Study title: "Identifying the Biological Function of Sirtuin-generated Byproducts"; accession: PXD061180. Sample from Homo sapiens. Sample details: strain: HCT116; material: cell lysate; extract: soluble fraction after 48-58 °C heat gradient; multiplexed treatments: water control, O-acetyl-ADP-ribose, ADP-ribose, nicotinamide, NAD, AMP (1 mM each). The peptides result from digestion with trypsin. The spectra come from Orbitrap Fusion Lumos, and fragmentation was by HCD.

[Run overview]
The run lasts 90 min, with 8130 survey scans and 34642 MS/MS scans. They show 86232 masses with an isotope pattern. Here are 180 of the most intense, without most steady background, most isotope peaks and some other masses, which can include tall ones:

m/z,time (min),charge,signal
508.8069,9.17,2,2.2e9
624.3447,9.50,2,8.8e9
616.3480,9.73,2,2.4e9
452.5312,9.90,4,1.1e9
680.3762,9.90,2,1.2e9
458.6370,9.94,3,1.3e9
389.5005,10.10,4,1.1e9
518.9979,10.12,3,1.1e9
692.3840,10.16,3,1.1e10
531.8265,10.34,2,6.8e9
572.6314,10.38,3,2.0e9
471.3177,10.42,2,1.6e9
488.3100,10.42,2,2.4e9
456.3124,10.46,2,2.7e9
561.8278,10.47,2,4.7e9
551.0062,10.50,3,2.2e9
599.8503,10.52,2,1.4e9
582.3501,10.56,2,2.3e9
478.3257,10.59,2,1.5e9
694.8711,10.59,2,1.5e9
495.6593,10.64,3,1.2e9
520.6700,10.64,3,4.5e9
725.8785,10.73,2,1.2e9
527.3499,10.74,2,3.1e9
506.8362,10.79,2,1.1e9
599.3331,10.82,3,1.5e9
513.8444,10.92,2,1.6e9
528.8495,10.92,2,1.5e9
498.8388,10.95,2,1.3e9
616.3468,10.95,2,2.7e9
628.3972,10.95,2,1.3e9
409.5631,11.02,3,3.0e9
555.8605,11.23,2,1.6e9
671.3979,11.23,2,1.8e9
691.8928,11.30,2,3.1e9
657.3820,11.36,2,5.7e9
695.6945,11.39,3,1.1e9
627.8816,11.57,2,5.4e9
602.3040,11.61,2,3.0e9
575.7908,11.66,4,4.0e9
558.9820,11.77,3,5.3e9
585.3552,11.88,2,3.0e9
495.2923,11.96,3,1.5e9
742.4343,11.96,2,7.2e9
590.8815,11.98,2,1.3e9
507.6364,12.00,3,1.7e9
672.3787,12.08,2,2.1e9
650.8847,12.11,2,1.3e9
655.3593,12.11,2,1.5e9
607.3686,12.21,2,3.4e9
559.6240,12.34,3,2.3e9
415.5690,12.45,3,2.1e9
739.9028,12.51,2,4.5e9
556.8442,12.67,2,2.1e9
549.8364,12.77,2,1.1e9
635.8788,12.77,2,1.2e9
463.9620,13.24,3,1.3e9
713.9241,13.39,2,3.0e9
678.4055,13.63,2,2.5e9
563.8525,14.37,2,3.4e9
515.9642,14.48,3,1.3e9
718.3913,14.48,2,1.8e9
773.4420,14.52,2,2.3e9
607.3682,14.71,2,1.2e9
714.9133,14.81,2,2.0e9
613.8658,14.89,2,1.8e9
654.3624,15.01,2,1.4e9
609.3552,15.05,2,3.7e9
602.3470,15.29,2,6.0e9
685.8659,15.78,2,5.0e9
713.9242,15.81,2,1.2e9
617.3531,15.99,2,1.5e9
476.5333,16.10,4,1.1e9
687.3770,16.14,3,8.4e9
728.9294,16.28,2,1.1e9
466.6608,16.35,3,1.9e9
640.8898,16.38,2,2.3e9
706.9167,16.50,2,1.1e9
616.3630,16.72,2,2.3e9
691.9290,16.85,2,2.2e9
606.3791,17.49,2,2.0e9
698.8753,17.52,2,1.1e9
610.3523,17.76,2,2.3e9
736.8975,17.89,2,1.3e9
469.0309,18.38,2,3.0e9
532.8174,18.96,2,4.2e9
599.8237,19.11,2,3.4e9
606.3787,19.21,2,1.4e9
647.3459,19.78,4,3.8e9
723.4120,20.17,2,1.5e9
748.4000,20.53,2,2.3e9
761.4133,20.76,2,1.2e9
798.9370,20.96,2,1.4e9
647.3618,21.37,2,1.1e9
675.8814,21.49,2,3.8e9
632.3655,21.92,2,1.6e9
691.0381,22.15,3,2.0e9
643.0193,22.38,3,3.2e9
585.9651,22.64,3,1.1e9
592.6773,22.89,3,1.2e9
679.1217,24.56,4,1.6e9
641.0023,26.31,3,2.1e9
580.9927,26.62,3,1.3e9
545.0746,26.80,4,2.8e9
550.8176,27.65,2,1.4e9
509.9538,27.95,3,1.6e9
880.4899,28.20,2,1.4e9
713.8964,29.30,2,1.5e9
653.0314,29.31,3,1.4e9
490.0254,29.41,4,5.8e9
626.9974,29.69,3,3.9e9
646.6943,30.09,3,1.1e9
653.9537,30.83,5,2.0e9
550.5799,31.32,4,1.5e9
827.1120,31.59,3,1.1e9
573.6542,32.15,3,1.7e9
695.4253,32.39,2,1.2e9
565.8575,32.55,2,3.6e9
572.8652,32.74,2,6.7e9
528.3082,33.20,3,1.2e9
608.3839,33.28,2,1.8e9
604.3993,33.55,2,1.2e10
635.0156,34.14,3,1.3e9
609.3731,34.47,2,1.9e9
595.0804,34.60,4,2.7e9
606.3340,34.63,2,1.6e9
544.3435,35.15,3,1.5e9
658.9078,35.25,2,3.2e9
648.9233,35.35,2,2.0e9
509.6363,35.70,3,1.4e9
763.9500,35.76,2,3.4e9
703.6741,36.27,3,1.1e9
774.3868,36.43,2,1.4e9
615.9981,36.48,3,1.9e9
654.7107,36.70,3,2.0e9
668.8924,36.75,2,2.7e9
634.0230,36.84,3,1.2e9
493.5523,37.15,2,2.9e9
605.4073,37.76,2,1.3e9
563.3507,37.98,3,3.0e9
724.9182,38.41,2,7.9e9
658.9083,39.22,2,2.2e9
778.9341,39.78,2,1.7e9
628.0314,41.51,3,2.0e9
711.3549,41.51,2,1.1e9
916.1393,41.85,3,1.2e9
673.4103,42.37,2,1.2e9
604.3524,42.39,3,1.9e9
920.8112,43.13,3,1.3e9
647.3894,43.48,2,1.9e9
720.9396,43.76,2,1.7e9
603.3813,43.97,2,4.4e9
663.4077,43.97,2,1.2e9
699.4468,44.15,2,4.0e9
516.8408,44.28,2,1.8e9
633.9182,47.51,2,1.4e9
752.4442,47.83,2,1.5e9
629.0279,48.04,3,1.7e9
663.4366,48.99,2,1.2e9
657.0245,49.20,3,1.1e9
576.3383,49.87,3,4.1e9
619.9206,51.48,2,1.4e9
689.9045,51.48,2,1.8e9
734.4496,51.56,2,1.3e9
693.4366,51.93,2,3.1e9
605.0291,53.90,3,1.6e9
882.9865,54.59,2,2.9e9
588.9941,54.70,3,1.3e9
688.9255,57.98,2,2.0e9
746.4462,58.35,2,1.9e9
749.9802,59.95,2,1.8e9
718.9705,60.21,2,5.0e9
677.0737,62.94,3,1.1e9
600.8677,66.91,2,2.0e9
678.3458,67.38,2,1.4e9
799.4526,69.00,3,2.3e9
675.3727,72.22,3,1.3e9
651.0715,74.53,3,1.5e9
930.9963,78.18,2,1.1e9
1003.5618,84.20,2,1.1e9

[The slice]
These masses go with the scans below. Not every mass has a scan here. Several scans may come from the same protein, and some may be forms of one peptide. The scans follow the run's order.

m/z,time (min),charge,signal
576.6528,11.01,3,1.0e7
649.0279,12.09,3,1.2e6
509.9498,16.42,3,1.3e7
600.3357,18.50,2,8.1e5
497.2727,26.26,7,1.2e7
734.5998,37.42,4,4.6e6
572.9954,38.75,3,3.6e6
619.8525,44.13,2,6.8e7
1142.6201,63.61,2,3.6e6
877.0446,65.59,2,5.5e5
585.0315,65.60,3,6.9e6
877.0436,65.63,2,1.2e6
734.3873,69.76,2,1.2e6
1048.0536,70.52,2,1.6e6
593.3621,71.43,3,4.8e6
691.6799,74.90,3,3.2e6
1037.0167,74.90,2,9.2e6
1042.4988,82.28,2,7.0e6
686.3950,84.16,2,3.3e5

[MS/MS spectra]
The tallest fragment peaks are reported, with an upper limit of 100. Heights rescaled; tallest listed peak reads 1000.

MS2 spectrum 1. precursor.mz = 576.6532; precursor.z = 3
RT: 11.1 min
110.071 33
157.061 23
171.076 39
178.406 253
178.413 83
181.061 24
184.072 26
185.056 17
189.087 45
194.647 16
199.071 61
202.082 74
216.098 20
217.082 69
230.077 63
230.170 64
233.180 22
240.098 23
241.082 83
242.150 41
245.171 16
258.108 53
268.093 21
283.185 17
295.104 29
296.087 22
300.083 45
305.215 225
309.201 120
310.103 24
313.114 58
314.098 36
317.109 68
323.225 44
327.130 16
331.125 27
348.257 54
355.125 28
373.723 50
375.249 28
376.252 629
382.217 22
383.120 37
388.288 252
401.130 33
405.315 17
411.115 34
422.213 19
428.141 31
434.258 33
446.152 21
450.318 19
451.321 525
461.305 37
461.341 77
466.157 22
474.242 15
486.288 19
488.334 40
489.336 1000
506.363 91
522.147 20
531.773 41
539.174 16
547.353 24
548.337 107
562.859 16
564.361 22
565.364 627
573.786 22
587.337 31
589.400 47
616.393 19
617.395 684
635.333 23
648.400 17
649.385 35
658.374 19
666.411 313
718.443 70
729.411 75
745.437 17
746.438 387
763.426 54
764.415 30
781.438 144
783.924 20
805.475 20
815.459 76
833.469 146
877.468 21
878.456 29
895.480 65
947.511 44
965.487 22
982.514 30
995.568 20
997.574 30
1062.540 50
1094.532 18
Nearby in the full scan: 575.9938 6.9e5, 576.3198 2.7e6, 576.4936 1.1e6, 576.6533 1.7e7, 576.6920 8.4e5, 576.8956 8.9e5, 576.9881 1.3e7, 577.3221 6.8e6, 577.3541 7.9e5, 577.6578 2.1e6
Peptide: (tmtpro)-AIQESNDTNK(tmtpro)
Probability: 99%
Lower-ranked matches: n/a
From: UPF0729 protein C18orf32 (C18orf32, Q8TCD1)
Marked peaks:
184.072,SN-H2O internal
189.087,ES-CO internal
199.071,ES-H2O internal
202.082,SN internal
216.098,TN internal
217.082,ES internal
230.077,ND internal
240.098,QE-H2O internal
242.150,IQ internal
258.108,QE internal
283.185,y2(2+)
305.215,intact tag
313.114,ESN-H2O internal
317.109,SND internal
331.125,ESN internal
348.257,a1
376.252,b1
382.217,y4-H2O(2+)
446.152,ESND internal
451.321,y1
461.341,a2
489.336,b2
547.353,y2-H2O
548.337,y2-NH3
565.364,y2
589.400,a3
617.395,b3
648.400,y3-H2O
649.385,y3-NH3
666.411,y3
718.443,a4
729.411,b4-NH3
746.438,b4
763.426,y4-H2O
764.415,y4-NH3
781.438,y4
805.475,a5
815.459,b5-H2O
833.469,b5
877.468,y5-H2O
878.456,y5-NH3
895.480,y5
947.511,b6
965.487,y6-NH3
982.514,y6
1062.540,b7
1094.532,y7-NH3

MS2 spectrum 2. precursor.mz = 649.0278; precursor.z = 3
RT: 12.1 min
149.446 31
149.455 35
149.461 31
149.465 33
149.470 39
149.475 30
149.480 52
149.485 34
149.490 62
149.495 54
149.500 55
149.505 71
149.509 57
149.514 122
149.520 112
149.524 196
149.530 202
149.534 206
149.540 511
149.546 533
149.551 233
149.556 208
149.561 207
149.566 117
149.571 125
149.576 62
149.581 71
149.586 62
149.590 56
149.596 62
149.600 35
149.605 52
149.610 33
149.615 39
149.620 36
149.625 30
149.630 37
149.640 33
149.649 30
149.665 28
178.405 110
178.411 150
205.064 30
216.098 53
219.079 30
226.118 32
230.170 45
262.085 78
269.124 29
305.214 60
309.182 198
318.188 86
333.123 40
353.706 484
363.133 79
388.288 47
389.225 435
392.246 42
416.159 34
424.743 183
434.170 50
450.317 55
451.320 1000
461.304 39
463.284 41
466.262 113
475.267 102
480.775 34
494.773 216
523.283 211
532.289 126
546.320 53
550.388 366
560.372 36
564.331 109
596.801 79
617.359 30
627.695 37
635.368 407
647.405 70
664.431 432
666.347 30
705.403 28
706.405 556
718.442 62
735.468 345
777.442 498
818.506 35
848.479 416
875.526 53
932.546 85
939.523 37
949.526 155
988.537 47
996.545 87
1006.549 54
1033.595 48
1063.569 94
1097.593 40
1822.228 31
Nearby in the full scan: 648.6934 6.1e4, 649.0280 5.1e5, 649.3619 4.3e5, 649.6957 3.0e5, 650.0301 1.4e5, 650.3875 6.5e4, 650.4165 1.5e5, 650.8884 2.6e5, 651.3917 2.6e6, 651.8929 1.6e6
Peptide: (tmtpro)-SATAAAATGGM(ox)ANVK(tmtpro)
Probability: 99%
Lower-ranked matches: n/a
From: DNA repair protein complementing XP-A cells (XPA, P23025)
Marked peaks:
216.098,TGG internal
262.085,GGM(ox) internal
305.214,intact tag
333.123,M(ox)AN internal
363.133,TGGM(ox) internal
392.246,b1
451.320,y1
463.284,b2
546.320,b3-H2O
550.388,y2
564.331,b3
617.359,b4-H2O
627.695,precursor-CH4SO(3+)
635.368,b4
647.405,y3-NH3
664.431,y3
706.405,b5
718.442,y4-NH3
735.468,y4
777.442,b6
818.506,y5-CH4SO
848.479,b7
875.526,y6-CH4SO
932.546,y7-CH4SO
939.523,y6
949.526,b8
988.537,b9-H2O
996.545,y7
1006.549,b9
1033.595,y8-CH4SO
1063.569,b10
1097.593,y8

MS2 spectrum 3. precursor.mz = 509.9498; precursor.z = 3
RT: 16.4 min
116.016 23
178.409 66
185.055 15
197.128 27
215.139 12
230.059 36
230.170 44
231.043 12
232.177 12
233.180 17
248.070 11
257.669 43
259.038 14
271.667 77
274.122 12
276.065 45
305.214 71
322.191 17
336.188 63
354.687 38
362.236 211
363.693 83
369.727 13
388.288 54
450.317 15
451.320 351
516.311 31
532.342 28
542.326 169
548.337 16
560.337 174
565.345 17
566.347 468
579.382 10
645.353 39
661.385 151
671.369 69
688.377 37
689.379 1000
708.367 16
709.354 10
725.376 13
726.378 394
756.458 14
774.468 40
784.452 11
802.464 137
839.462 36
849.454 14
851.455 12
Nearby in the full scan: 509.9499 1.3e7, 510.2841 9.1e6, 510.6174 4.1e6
Peptide: (tmtpro)-GPTEIC(cam)DK(tmtpro)
Probability: 99%
Lower-ranked matches: n/a
From: UPF0729 protein C18orf32 (C18orf32, Q8TCD1)
Marked peaks:
248.070,C(cam)D-CO internal
274.122,IC(cam) internal
276.065,C(cam)D internal
305.214,intact tag
354.687,y3-H2O(2+)
362.236,b1
363.693,y3(2+)
451.320,y1
532.342,a3
542.326,b3-H2O
548.337,y2-H2O
560.337,b3
566.347,y2
661.385,a4
671.369,b4-H2O
689.379,b4
708.367,y3-H2O
709.354,y3-NH3
726.378,y3
774.468,a5
784.452,b5-H2O
802.464,b5
839.462,y4

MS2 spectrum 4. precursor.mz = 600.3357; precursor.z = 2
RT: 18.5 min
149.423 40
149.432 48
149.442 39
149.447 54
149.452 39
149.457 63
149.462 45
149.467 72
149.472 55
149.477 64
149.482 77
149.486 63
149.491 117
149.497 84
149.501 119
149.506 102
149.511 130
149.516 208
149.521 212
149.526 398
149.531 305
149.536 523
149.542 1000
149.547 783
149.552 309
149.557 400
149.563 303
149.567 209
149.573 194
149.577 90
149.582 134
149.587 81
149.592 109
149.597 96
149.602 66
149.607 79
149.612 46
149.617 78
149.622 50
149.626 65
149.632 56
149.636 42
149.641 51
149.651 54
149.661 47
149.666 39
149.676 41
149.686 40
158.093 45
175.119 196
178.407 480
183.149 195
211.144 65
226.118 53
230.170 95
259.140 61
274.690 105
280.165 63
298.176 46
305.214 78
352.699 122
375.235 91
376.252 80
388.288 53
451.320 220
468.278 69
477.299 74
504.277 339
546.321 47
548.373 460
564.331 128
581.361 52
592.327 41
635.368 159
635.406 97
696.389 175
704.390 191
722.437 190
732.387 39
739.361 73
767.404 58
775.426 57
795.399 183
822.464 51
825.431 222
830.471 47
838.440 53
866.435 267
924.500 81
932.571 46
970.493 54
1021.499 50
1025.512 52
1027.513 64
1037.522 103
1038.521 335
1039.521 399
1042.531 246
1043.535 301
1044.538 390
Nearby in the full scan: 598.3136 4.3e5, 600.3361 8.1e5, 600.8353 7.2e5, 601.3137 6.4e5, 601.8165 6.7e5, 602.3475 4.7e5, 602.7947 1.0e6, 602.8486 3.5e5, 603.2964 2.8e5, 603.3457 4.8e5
Peptide: (tmtpro)-YIDEVTR
Probability: 90%
Lower-ranked matches: n/a
From: Voltage-dependent calcium channel subunit alpha-2/delta-2 (CACNA2D2, Q9NY47)
Marked peaks:
158.093,y1-NH3
175.119,y1
259.140,y2-NH3
305.214,intact tag
375.235,y3
468.278,b1
504.277,y4
581.361,b2
696.389,b3
732.387,y6
825.431,b4
924.500,b5

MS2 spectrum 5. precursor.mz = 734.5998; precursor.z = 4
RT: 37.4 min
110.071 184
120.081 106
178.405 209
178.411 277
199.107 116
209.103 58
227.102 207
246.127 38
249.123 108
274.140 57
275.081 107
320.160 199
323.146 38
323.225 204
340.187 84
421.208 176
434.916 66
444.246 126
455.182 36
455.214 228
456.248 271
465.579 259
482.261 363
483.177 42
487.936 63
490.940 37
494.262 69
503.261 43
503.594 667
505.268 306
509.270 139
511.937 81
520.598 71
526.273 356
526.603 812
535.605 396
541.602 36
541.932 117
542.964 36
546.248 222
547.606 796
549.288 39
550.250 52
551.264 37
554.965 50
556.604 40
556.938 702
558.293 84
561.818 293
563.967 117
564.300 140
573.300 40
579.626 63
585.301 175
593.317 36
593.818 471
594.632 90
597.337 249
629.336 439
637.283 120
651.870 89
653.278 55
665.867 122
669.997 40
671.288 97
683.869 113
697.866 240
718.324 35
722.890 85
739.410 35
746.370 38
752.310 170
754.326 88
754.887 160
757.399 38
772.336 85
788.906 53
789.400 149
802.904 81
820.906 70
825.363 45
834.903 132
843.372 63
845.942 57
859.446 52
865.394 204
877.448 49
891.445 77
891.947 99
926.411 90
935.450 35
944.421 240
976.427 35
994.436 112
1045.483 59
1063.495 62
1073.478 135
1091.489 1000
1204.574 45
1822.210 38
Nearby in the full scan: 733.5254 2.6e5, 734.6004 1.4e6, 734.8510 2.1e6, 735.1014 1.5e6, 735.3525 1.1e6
Peptide: unknown

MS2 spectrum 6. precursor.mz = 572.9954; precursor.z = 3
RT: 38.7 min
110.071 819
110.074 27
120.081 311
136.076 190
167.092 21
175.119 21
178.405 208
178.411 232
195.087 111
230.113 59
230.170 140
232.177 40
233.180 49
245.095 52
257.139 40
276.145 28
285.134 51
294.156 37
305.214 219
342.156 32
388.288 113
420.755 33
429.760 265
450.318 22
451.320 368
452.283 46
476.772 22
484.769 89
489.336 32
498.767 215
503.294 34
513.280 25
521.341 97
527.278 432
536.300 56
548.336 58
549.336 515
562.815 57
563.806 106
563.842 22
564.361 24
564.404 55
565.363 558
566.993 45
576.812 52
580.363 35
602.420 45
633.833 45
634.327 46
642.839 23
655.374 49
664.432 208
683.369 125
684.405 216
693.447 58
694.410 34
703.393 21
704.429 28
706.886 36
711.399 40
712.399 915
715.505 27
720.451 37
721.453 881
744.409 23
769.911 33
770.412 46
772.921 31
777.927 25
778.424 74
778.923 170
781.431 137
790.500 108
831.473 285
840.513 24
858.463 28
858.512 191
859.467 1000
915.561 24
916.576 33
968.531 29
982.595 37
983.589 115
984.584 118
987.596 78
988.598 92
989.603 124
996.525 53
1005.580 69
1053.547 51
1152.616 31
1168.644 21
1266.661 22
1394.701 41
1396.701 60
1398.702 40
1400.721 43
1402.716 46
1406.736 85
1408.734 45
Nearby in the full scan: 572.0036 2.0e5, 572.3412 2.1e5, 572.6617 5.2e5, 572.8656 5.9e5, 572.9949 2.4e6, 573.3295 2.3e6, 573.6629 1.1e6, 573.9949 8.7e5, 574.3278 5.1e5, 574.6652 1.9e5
Peptide: (tmtpro)-PFYFHGVNK(tmtpro)
Probability: 99%
Lower-ranked matches: n/a
From: Beta-glucuronidase (GUSB, P08236)
Marked peaks:
110.071,immonium H
120.081,immonium F
136.076,immonium Y
167.092,HG-CO internal
195.087,HG internal
257.139,FH-CO internal
285.134,FH internal
294.156,HGV internal
305.214,intact tag
342.156,FHG internal
429.760,y5(2+)
451.320,y1
498.767,b5(2+)
503.294,y6(2+)
521.341,a2
527.278,b6(2+)
548.336,y2-NH3
549.336,b2
565.363,y2
566.993,precursor-H2O(3+)
576.812,b7(2+)
633.833,b8(2+)
664.432,y3
684.405,a3
704.429,y4-NH3
712.399,b3
721.453,y4
831.473,a4
858.512,y5
859.467,b4
968.531,a5
996.525,b5
1005.580,y6
1053.547,b6
1152.616,b7
1168.644,y7
1266.661,b8

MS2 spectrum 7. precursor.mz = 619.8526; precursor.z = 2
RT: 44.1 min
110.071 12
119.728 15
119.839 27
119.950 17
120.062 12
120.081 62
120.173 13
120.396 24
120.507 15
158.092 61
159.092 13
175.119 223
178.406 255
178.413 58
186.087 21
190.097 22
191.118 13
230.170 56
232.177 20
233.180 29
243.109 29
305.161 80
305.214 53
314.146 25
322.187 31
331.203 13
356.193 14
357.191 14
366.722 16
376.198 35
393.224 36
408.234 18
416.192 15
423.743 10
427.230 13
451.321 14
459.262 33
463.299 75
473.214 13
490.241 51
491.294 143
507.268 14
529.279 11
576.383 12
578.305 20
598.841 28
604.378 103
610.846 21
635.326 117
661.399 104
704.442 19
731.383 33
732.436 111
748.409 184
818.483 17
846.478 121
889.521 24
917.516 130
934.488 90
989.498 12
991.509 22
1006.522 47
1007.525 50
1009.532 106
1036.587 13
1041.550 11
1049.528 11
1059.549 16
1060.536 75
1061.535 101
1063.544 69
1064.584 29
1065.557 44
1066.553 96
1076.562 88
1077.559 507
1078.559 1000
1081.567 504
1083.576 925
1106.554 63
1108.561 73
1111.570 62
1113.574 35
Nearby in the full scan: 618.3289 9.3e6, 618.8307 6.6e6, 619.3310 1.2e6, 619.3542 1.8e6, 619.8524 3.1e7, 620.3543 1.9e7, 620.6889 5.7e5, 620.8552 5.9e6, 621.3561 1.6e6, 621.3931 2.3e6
Peptide: (tmtpro)-WLGANAFR
Probability: 99%
Lower-ranked matches: n/a
From: Beta-glucuronidase (GUSB, P08236)
Marked peaks:
120.081,immonium F
158.092,y1-NH3
159.092,immonium W
175.119,y1
243.109,GAN internal
305.161,y2-NH3
305.214,intact tag
314.146,GANA internal
322.187,y2
356.193,LGAN internal
376.198,y3-NH3
393.224,y3
463.299,a1
490.241,y4-NH3
491.294,b1
507.268,y4
576.383,a2
578.305,y5
604.378,b2
610.846,precursor-H2O(2+)
635.326,y6
661.399,b3
704.442,a4
731.383,y7-NH3
732.436,b4
748.409,y7
818.483,a5
846.478,b5
889.521,a6
917.516,b6
1036.587,a7
1064.584,b7

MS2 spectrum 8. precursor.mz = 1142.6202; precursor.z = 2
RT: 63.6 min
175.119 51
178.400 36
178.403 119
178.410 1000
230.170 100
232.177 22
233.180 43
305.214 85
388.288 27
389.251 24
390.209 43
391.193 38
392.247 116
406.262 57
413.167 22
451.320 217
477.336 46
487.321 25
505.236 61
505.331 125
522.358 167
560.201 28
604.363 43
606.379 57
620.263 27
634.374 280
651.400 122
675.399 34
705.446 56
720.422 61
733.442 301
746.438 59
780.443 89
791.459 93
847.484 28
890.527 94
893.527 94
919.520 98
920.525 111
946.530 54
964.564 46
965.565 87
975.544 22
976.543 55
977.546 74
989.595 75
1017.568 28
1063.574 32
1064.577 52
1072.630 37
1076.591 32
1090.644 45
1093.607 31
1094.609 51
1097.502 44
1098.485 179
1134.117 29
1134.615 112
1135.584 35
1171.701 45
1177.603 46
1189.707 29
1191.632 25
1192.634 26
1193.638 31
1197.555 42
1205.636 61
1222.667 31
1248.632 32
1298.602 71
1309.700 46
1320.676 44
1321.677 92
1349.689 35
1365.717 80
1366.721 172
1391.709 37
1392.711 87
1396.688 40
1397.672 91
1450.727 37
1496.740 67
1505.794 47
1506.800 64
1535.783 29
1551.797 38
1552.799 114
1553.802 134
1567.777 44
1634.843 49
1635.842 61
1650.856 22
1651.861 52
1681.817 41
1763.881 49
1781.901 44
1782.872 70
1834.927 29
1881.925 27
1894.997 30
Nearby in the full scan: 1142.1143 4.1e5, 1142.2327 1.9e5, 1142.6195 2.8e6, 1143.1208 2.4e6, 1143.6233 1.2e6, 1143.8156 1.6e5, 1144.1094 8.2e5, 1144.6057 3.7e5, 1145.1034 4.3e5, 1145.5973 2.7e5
Peptide: (tmtpro)-SLEVWGSQEALEEAK(tmtpro)
Probability: 99%
Lower-ranked matches: n/a
From: DNA repair protein complementing XP-A cells (XPA, P23025)
Marked peaks:
305.214,intact tag
392.247,b1
451.320,y1
477.336,a2
487.321,b2-H2O
505.331,b2
522.358,y2
606.379,a3
634.374,b3
651.400,y3
705.446,a4
733.442,b4
780.443,y4
893.527,y5
919.520,b5
920.525,b5 iso1
964.564,y6
976.543,b6
1063.574,b7
1093.607,y7
1134.117,precursor-NH3(2+)
1191.632,b8
1192.634,b8 iso1
1193.638,b8 iso2
1320.676,b9
1365.717,y10
1391.709,b10
1551.797,y11
1650.856,y12

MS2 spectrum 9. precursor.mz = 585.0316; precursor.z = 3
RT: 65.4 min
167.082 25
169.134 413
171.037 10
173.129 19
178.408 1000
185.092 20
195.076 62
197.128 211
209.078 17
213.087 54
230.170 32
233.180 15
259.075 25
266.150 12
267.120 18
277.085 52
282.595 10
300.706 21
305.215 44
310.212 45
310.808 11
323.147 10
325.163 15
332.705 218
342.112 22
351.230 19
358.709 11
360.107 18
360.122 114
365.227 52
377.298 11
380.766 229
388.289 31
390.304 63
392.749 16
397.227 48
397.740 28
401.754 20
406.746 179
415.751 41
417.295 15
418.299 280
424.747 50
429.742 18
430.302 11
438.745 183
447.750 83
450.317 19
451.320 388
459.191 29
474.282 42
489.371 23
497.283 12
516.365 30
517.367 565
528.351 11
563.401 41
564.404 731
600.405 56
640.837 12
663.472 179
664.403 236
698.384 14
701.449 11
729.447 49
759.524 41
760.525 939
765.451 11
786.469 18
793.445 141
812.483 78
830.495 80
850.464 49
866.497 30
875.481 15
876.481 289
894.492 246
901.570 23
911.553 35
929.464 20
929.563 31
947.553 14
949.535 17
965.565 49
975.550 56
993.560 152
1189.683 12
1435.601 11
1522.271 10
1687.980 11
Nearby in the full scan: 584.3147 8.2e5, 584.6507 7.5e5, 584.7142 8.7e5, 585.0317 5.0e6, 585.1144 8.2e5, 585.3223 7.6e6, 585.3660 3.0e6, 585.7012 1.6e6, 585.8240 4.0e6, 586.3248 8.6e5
Peptide: (tmtpro)-IVM(ox)ETVPVLK(tmtpro)
Probability: 99%
Lower-ranked matches: n/a
From: NF-kappa-B essential modulator (IKBKG, Q9Y6K9)
Marked peaks:
169.134,VP-CO internal
197.128,VP internal
259.075,M(ox)E-H2O internal
277.085,M(ox)E internal
305.215,intact tag
310.212,PVL internal
380.766,y4(2+)
390.304,a1
418.299,b1
430.302,y5(2+)
451.320,y1
489.371,a2
517.367,b2
564.404,y2
600.405,b3-CH4SO
663.472,y3
664.403,b3
729.447,b4-CH4SO
760.525,y4
765.451,a4
793.445,b4
830.495,b5-CH4SO
866.497,a5
876.481,b5-H2O
894.492,b5
929.563,b6-CH4SO
965.565,a6
975.550,b6-H2O
993.560,b6
1189.683,b8

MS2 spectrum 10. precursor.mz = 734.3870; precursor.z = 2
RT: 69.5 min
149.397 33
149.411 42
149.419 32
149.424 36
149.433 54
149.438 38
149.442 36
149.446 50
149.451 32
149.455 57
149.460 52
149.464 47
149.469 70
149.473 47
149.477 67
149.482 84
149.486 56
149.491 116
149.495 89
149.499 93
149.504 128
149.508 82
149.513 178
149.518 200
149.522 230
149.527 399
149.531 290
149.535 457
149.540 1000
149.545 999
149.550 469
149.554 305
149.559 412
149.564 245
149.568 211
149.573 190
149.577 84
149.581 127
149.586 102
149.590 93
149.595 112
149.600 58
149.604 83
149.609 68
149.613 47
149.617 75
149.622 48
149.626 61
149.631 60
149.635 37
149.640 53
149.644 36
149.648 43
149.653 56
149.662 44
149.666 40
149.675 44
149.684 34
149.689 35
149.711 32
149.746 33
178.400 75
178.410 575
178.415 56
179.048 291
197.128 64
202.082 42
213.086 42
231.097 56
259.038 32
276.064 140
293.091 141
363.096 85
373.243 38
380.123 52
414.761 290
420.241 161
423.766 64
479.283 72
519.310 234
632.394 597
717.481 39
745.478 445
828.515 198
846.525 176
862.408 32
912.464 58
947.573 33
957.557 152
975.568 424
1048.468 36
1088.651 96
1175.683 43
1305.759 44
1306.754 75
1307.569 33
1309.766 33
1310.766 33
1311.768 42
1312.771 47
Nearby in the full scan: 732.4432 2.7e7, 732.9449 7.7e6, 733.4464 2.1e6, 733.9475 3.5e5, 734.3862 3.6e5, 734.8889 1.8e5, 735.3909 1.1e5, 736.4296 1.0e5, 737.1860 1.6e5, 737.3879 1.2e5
Peptide: (tmtpro)-DVLLTELSNC(cam)
Probability: 99%
Lower-ranked matches: n/a
From: Tubulin-specific chaperone C (TBCC, Q15814)
Marked peaks:
179.048,y1
276.064,y2-NH3
293.091,y2
363.096,y3-NH3
380.123,y3
420.241,b1
519.310,b2
632.394,b3
717.481,a4
745.478,b4
828.515,b5-H2O
846.525,b5
947.573,a6
957.557,b6-H2O
975.568,b6
1088.651,b7
1175.683,b8

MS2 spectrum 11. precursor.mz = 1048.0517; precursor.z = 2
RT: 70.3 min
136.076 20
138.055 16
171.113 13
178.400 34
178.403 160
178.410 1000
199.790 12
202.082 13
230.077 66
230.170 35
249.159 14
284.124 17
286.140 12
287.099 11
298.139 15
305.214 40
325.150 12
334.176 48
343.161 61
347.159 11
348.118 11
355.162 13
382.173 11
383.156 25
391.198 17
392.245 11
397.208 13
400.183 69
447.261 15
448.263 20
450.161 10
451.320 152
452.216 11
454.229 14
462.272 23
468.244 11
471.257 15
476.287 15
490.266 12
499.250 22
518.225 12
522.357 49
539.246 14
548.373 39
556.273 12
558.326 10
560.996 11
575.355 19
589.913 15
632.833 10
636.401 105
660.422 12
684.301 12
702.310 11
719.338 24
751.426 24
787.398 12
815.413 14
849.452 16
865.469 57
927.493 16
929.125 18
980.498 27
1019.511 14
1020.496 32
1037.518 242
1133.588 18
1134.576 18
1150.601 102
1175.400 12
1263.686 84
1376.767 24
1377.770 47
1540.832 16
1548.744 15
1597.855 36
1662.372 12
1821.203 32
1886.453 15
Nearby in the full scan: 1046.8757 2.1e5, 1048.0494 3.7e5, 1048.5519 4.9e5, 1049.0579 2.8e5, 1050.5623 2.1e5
Peptide: NDLGVGYLLIGDNDNAK(tmtpro)
Probability: 99%
Lower-ranked matches: n/a
From: Aspartyl/asparaginyl beta-hydroxylase (ASPH, Q12797)
Marked peaks:
136.076,immonium Y
202.082,a2
230.077,b2
286.140,DLG internal
287.099,GDN internal
305.214,intact tag
325.150,b3-H2O
334.176,GYL internal
343.161,b3
382.173,b4-H2O
383.156,b4-NH3
400.183,b4
447.261,GYLL internal
451.320,y1
471.257,a5
499.250,b5
522.357,y2
539.246,b6-NH3
556.273,b6
636.401,y3
702.310,b7-NH3
719.338,b7
751.426,y4
865.469,y5
927.493,b9-H2O
980.498,y6
1019.511,y7-H2O
1020.496,y7-NH3
1037.518,y7
1150.601,y8
1263.686,y9
1376.767,y10

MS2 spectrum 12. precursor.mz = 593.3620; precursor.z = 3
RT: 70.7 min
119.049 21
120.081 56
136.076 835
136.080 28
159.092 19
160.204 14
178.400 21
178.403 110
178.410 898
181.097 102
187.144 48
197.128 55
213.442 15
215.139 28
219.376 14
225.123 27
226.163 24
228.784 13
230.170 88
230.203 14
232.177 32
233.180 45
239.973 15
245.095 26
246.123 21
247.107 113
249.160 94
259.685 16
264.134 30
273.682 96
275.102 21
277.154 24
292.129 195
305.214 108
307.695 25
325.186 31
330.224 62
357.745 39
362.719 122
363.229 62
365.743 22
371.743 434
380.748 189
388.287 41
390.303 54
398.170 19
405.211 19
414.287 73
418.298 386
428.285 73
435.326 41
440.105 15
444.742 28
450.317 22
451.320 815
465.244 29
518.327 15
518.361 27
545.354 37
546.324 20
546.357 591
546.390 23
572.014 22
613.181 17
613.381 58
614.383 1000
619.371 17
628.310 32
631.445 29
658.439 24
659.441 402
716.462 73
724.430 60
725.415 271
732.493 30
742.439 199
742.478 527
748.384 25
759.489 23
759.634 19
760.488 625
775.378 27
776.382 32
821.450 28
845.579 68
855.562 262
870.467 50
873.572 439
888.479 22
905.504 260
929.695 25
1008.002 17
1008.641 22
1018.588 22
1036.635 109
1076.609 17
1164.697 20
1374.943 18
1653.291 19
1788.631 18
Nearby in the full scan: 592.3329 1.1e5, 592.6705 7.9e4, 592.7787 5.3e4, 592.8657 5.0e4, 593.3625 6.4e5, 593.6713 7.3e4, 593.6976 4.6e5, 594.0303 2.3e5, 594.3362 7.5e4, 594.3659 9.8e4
Peptide: (tmtpro)-LQLTLYQYK(tmtpro)
Probability: 99%
Lower-ranked matches: n/a
From: Prostaglandin E synthase 2 (PTGES2, Q9H7Z7)
Marked peaks:
136.076,immonium Y
187.144,LT-CO internal
197.128,LT-H2O internal
215.139,LT internal
226.163,y1(2+)
249.160,LY-CO internal
264.134,YQ-CO internal
277.154,LY internal
292.129,YQ internal
305.214,intact tag
307.695,y2(2+)
390.303,a1
405.211,LYQ internal
418.298,b1
444.742,y4-NH3(2+)
451.320,y1
518.361,a2
546.357,b2
614.383,y2
631.445,a3
659.441,b3
724.430,y3-H2O
725.415,y3-NH3
732.493,a4
742.439,y3
742.478,b4-H2O
760.488,b4
845.579,a5
855.562,b5-H2O
873.572,b5
888.479,y4-NH3
905.504,y4
1008.641,a6
1018.588,y5
1036.635,b6
1164.697,b7

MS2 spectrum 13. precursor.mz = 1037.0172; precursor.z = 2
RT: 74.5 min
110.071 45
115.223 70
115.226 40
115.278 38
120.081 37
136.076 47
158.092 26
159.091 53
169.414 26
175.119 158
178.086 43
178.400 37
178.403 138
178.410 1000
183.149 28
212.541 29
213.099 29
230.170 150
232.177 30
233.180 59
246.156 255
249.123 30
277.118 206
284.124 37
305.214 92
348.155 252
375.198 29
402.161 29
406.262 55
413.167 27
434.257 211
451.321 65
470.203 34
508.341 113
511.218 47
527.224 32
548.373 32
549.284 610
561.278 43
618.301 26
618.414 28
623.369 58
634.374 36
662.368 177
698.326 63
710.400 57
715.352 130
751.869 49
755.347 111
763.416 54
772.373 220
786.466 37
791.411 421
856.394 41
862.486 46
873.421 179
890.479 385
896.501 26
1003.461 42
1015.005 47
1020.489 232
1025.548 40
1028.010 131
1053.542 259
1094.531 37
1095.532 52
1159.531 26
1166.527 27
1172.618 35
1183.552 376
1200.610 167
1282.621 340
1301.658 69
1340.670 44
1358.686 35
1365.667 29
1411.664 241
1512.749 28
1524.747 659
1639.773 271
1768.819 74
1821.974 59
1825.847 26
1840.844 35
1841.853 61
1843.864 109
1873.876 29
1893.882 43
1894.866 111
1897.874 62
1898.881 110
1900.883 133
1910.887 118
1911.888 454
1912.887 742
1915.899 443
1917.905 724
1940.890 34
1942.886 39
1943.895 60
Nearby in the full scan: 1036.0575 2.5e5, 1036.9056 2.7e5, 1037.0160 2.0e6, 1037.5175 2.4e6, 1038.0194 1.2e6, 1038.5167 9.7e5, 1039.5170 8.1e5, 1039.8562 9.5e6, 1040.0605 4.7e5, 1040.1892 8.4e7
Peptide: (tmtpro)-EDIEVYFTGPGWEAR
Probability: 99%
Lower-ranked matches: n/a
From: Transcription factor p65 (RELA, Q04206)
Marked peaks:
120.081,immonium F
136.076,immonium Y
158.092,y1-NH3
159.091,immonium W
175.119,y1
246.156,y2
249.123,FT internal
305.214,intact tag
375.198,y3
406.262,a1
434.257,b1
470.203,PGWE internal
549.284,b2
561.278,y4
618.301,y5
634.374,a3
662.368,b3
698.326,y6-NH3
715.352,y6
755.347,y7-NH3
763.416,a4
772.373,y7
791.411,b4
856.394,y8-NH3
862.486,a5
873.421,y8
890.479,b5
1003.461,y9-NH3
1020.489,y9
1025.548,a6
1028.010,precursor-H2O(2+)
1053.542,b6
1166.527,y10-NH3
1172.618,a7
1183.552,y10
1200.610,b7
1282.621,y11
1301.658,b8
1340.670,b9-H2O
1358.686,b9
1411.664,y12
1512.749,b11
1524.747,y13
1639.773,y14

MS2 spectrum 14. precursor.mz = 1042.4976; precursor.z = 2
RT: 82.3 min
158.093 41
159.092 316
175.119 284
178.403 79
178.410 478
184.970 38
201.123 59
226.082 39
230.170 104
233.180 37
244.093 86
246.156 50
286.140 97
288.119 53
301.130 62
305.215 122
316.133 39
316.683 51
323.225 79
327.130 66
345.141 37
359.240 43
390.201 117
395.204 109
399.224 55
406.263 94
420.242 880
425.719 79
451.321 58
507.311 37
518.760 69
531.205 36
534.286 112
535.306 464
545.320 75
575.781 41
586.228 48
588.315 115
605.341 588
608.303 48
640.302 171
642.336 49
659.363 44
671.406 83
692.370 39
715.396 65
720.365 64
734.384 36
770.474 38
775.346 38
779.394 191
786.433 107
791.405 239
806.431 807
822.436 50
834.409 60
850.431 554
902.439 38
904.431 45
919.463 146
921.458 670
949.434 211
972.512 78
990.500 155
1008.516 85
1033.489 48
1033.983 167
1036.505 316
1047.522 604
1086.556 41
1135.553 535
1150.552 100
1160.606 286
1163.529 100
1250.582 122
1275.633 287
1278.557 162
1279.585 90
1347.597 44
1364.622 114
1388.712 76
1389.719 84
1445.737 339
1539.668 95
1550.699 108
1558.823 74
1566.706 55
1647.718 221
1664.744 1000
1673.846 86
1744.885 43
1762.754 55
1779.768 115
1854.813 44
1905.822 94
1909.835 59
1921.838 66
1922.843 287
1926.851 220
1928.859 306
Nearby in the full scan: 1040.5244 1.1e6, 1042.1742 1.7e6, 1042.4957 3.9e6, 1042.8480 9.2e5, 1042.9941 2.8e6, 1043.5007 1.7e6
Peptide: (tmtpro)-N(deam)NWNDVDDFNWLAR
Probability: 99%
Lower-ranked matches: n/a
From: Tubulin-specific chaperone C (TBCC, Q15814)
Marked peaks:
158.093,y1-NH3
159.092,immonium W
175.119,y1
246.156,y2
301.130,NW internal
305.215,intact tag
359.240,y3
420.242,b1
534.286,b2
545.320,y4
642.336,y5-NH3
659.363,y5
692.370,a3
720.365,b3
806.431,y6
834.409,b4
904.431,y7-NH3
921.458,y7
949.434,b5
1033.489,precursor-H2O(2+)
1033.983,precursor-NH3(2+)
1135.553,y9
1163.529,b7
1250.582,y10
1278.557,b8
1347.597,y11-NH3
1364.622,y11
1539.668,b10
1550.699,y12
1647.718,y13-NH3
1664.744,y13

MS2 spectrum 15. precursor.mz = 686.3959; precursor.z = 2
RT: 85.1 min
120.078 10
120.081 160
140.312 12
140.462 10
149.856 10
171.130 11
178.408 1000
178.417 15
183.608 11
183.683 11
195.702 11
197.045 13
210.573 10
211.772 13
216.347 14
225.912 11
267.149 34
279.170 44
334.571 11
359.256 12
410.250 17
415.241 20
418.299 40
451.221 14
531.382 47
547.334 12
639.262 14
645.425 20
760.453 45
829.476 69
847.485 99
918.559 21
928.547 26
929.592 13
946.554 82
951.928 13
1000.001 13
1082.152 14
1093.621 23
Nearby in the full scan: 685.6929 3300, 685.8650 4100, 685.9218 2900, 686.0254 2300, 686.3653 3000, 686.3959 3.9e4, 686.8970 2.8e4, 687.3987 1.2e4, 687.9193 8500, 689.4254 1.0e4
Peptide: (tmtpro)-LINDSVFFL
Probability: 99%
Lower-ranked matches: n/a
From: Tubulin-specific chaperone C (TBCC, Q15814)
Marked peaks:
120.081,immonium F
279.170,y2
418.299,b1
531.382,b2
645.425,b3
760.453,b4
829.476,b5-H2O
847.485,b5
918.559,a6
928.547,b6-H2O
946.554,b6
1093.621,b7

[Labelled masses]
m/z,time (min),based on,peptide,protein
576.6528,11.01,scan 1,(tmtpro)-AIQESNDTNK(tmtpro),C18orf32
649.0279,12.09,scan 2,(tmtpro)-SATAAAATGGM(ox)ANVK(tmtpro),XPA
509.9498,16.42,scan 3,(tmtpro)-GPTEIC(cam)DK(tmtpro),C18orf32
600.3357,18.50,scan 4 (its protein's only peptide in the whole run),(tmtpro)-YIDEVTR,CACNA2D2 (rests on one peptide)
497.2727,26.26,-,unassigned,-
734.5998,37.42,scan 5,unassigned,-
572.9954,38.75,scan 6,(tmtpro)-PFYFHGVNK(tmtpro),GUSB
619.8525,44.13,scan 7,(tmtpro)-WLGANAFR,GUSB
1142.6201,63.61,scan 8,(tmtpro)-SLEVWGSQEALEEAK(tmtpro),XPA
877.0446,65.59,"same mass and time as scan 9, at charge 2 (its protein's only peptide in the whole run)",(tmtpro)-IVM(ox)ETVPVLK(tmtpro),IKBKG (rests on one peptide)
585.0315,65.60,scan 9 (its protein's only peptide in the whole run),(tmtpro)-IVM(ox)ETVPVLK(tmtpro),IKBKG (rests on one peptide)
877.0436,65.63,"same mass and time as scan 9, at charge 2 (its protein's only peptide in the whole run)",(tmtpro)-IVM(ox)ETVPVLK(tmtpro),IKBKG (rests on one peptide)
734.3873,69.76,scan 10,(tmtpro)-DVLLTELSNC(cam),TBCC
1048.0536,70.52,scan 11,NDLGVGYLLIGDNDNAK(tmtpro),ASPH
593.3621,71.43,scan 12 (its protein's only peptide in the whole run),(tmtpro)-LQLTLYQYK(tmtpro),PTGES2 (rests on one peptide)
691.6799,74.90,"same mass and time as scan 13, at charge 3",(tmtpro)-EDIEVYFTGPGWEAR,RELA
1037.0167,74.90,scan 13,(tmtpro)-EDIEVYFTGPGWEAR,RELA
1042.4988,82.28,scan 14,(tmtpro)-N(deam)NWNDVDDFNWLAR,TBCC
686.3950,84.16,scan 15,(tmtpro)-LINDSVFFL,TBCC

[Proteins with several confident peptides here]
- Scans 1 and 3: 2 peptides of UPF0729 protein C18orf32 (C18orf32, Q8TCD1). These scans cover residues 40-49 and 66-73 of its 76 residues.
- Scans 2 and 8: 2 peptides of DNA repair protein complementing XP-A cells (XPA, P23025). These scans cover residues 49-63 and 190-204 of its 273 residues.
- Scans 6 and 7: 2 peptides of Beta-glucuronidase (GUSB, P08236). These scans cover residues 342-350 and 375-382 of its 651 residues.
- Scans 10, 14 and 15: 3 peptides of Tubulin-specific chaperone C (TBCC, Q15814). These scans cover residues 97-105, 205-214 and 313-326 of its 346 residues.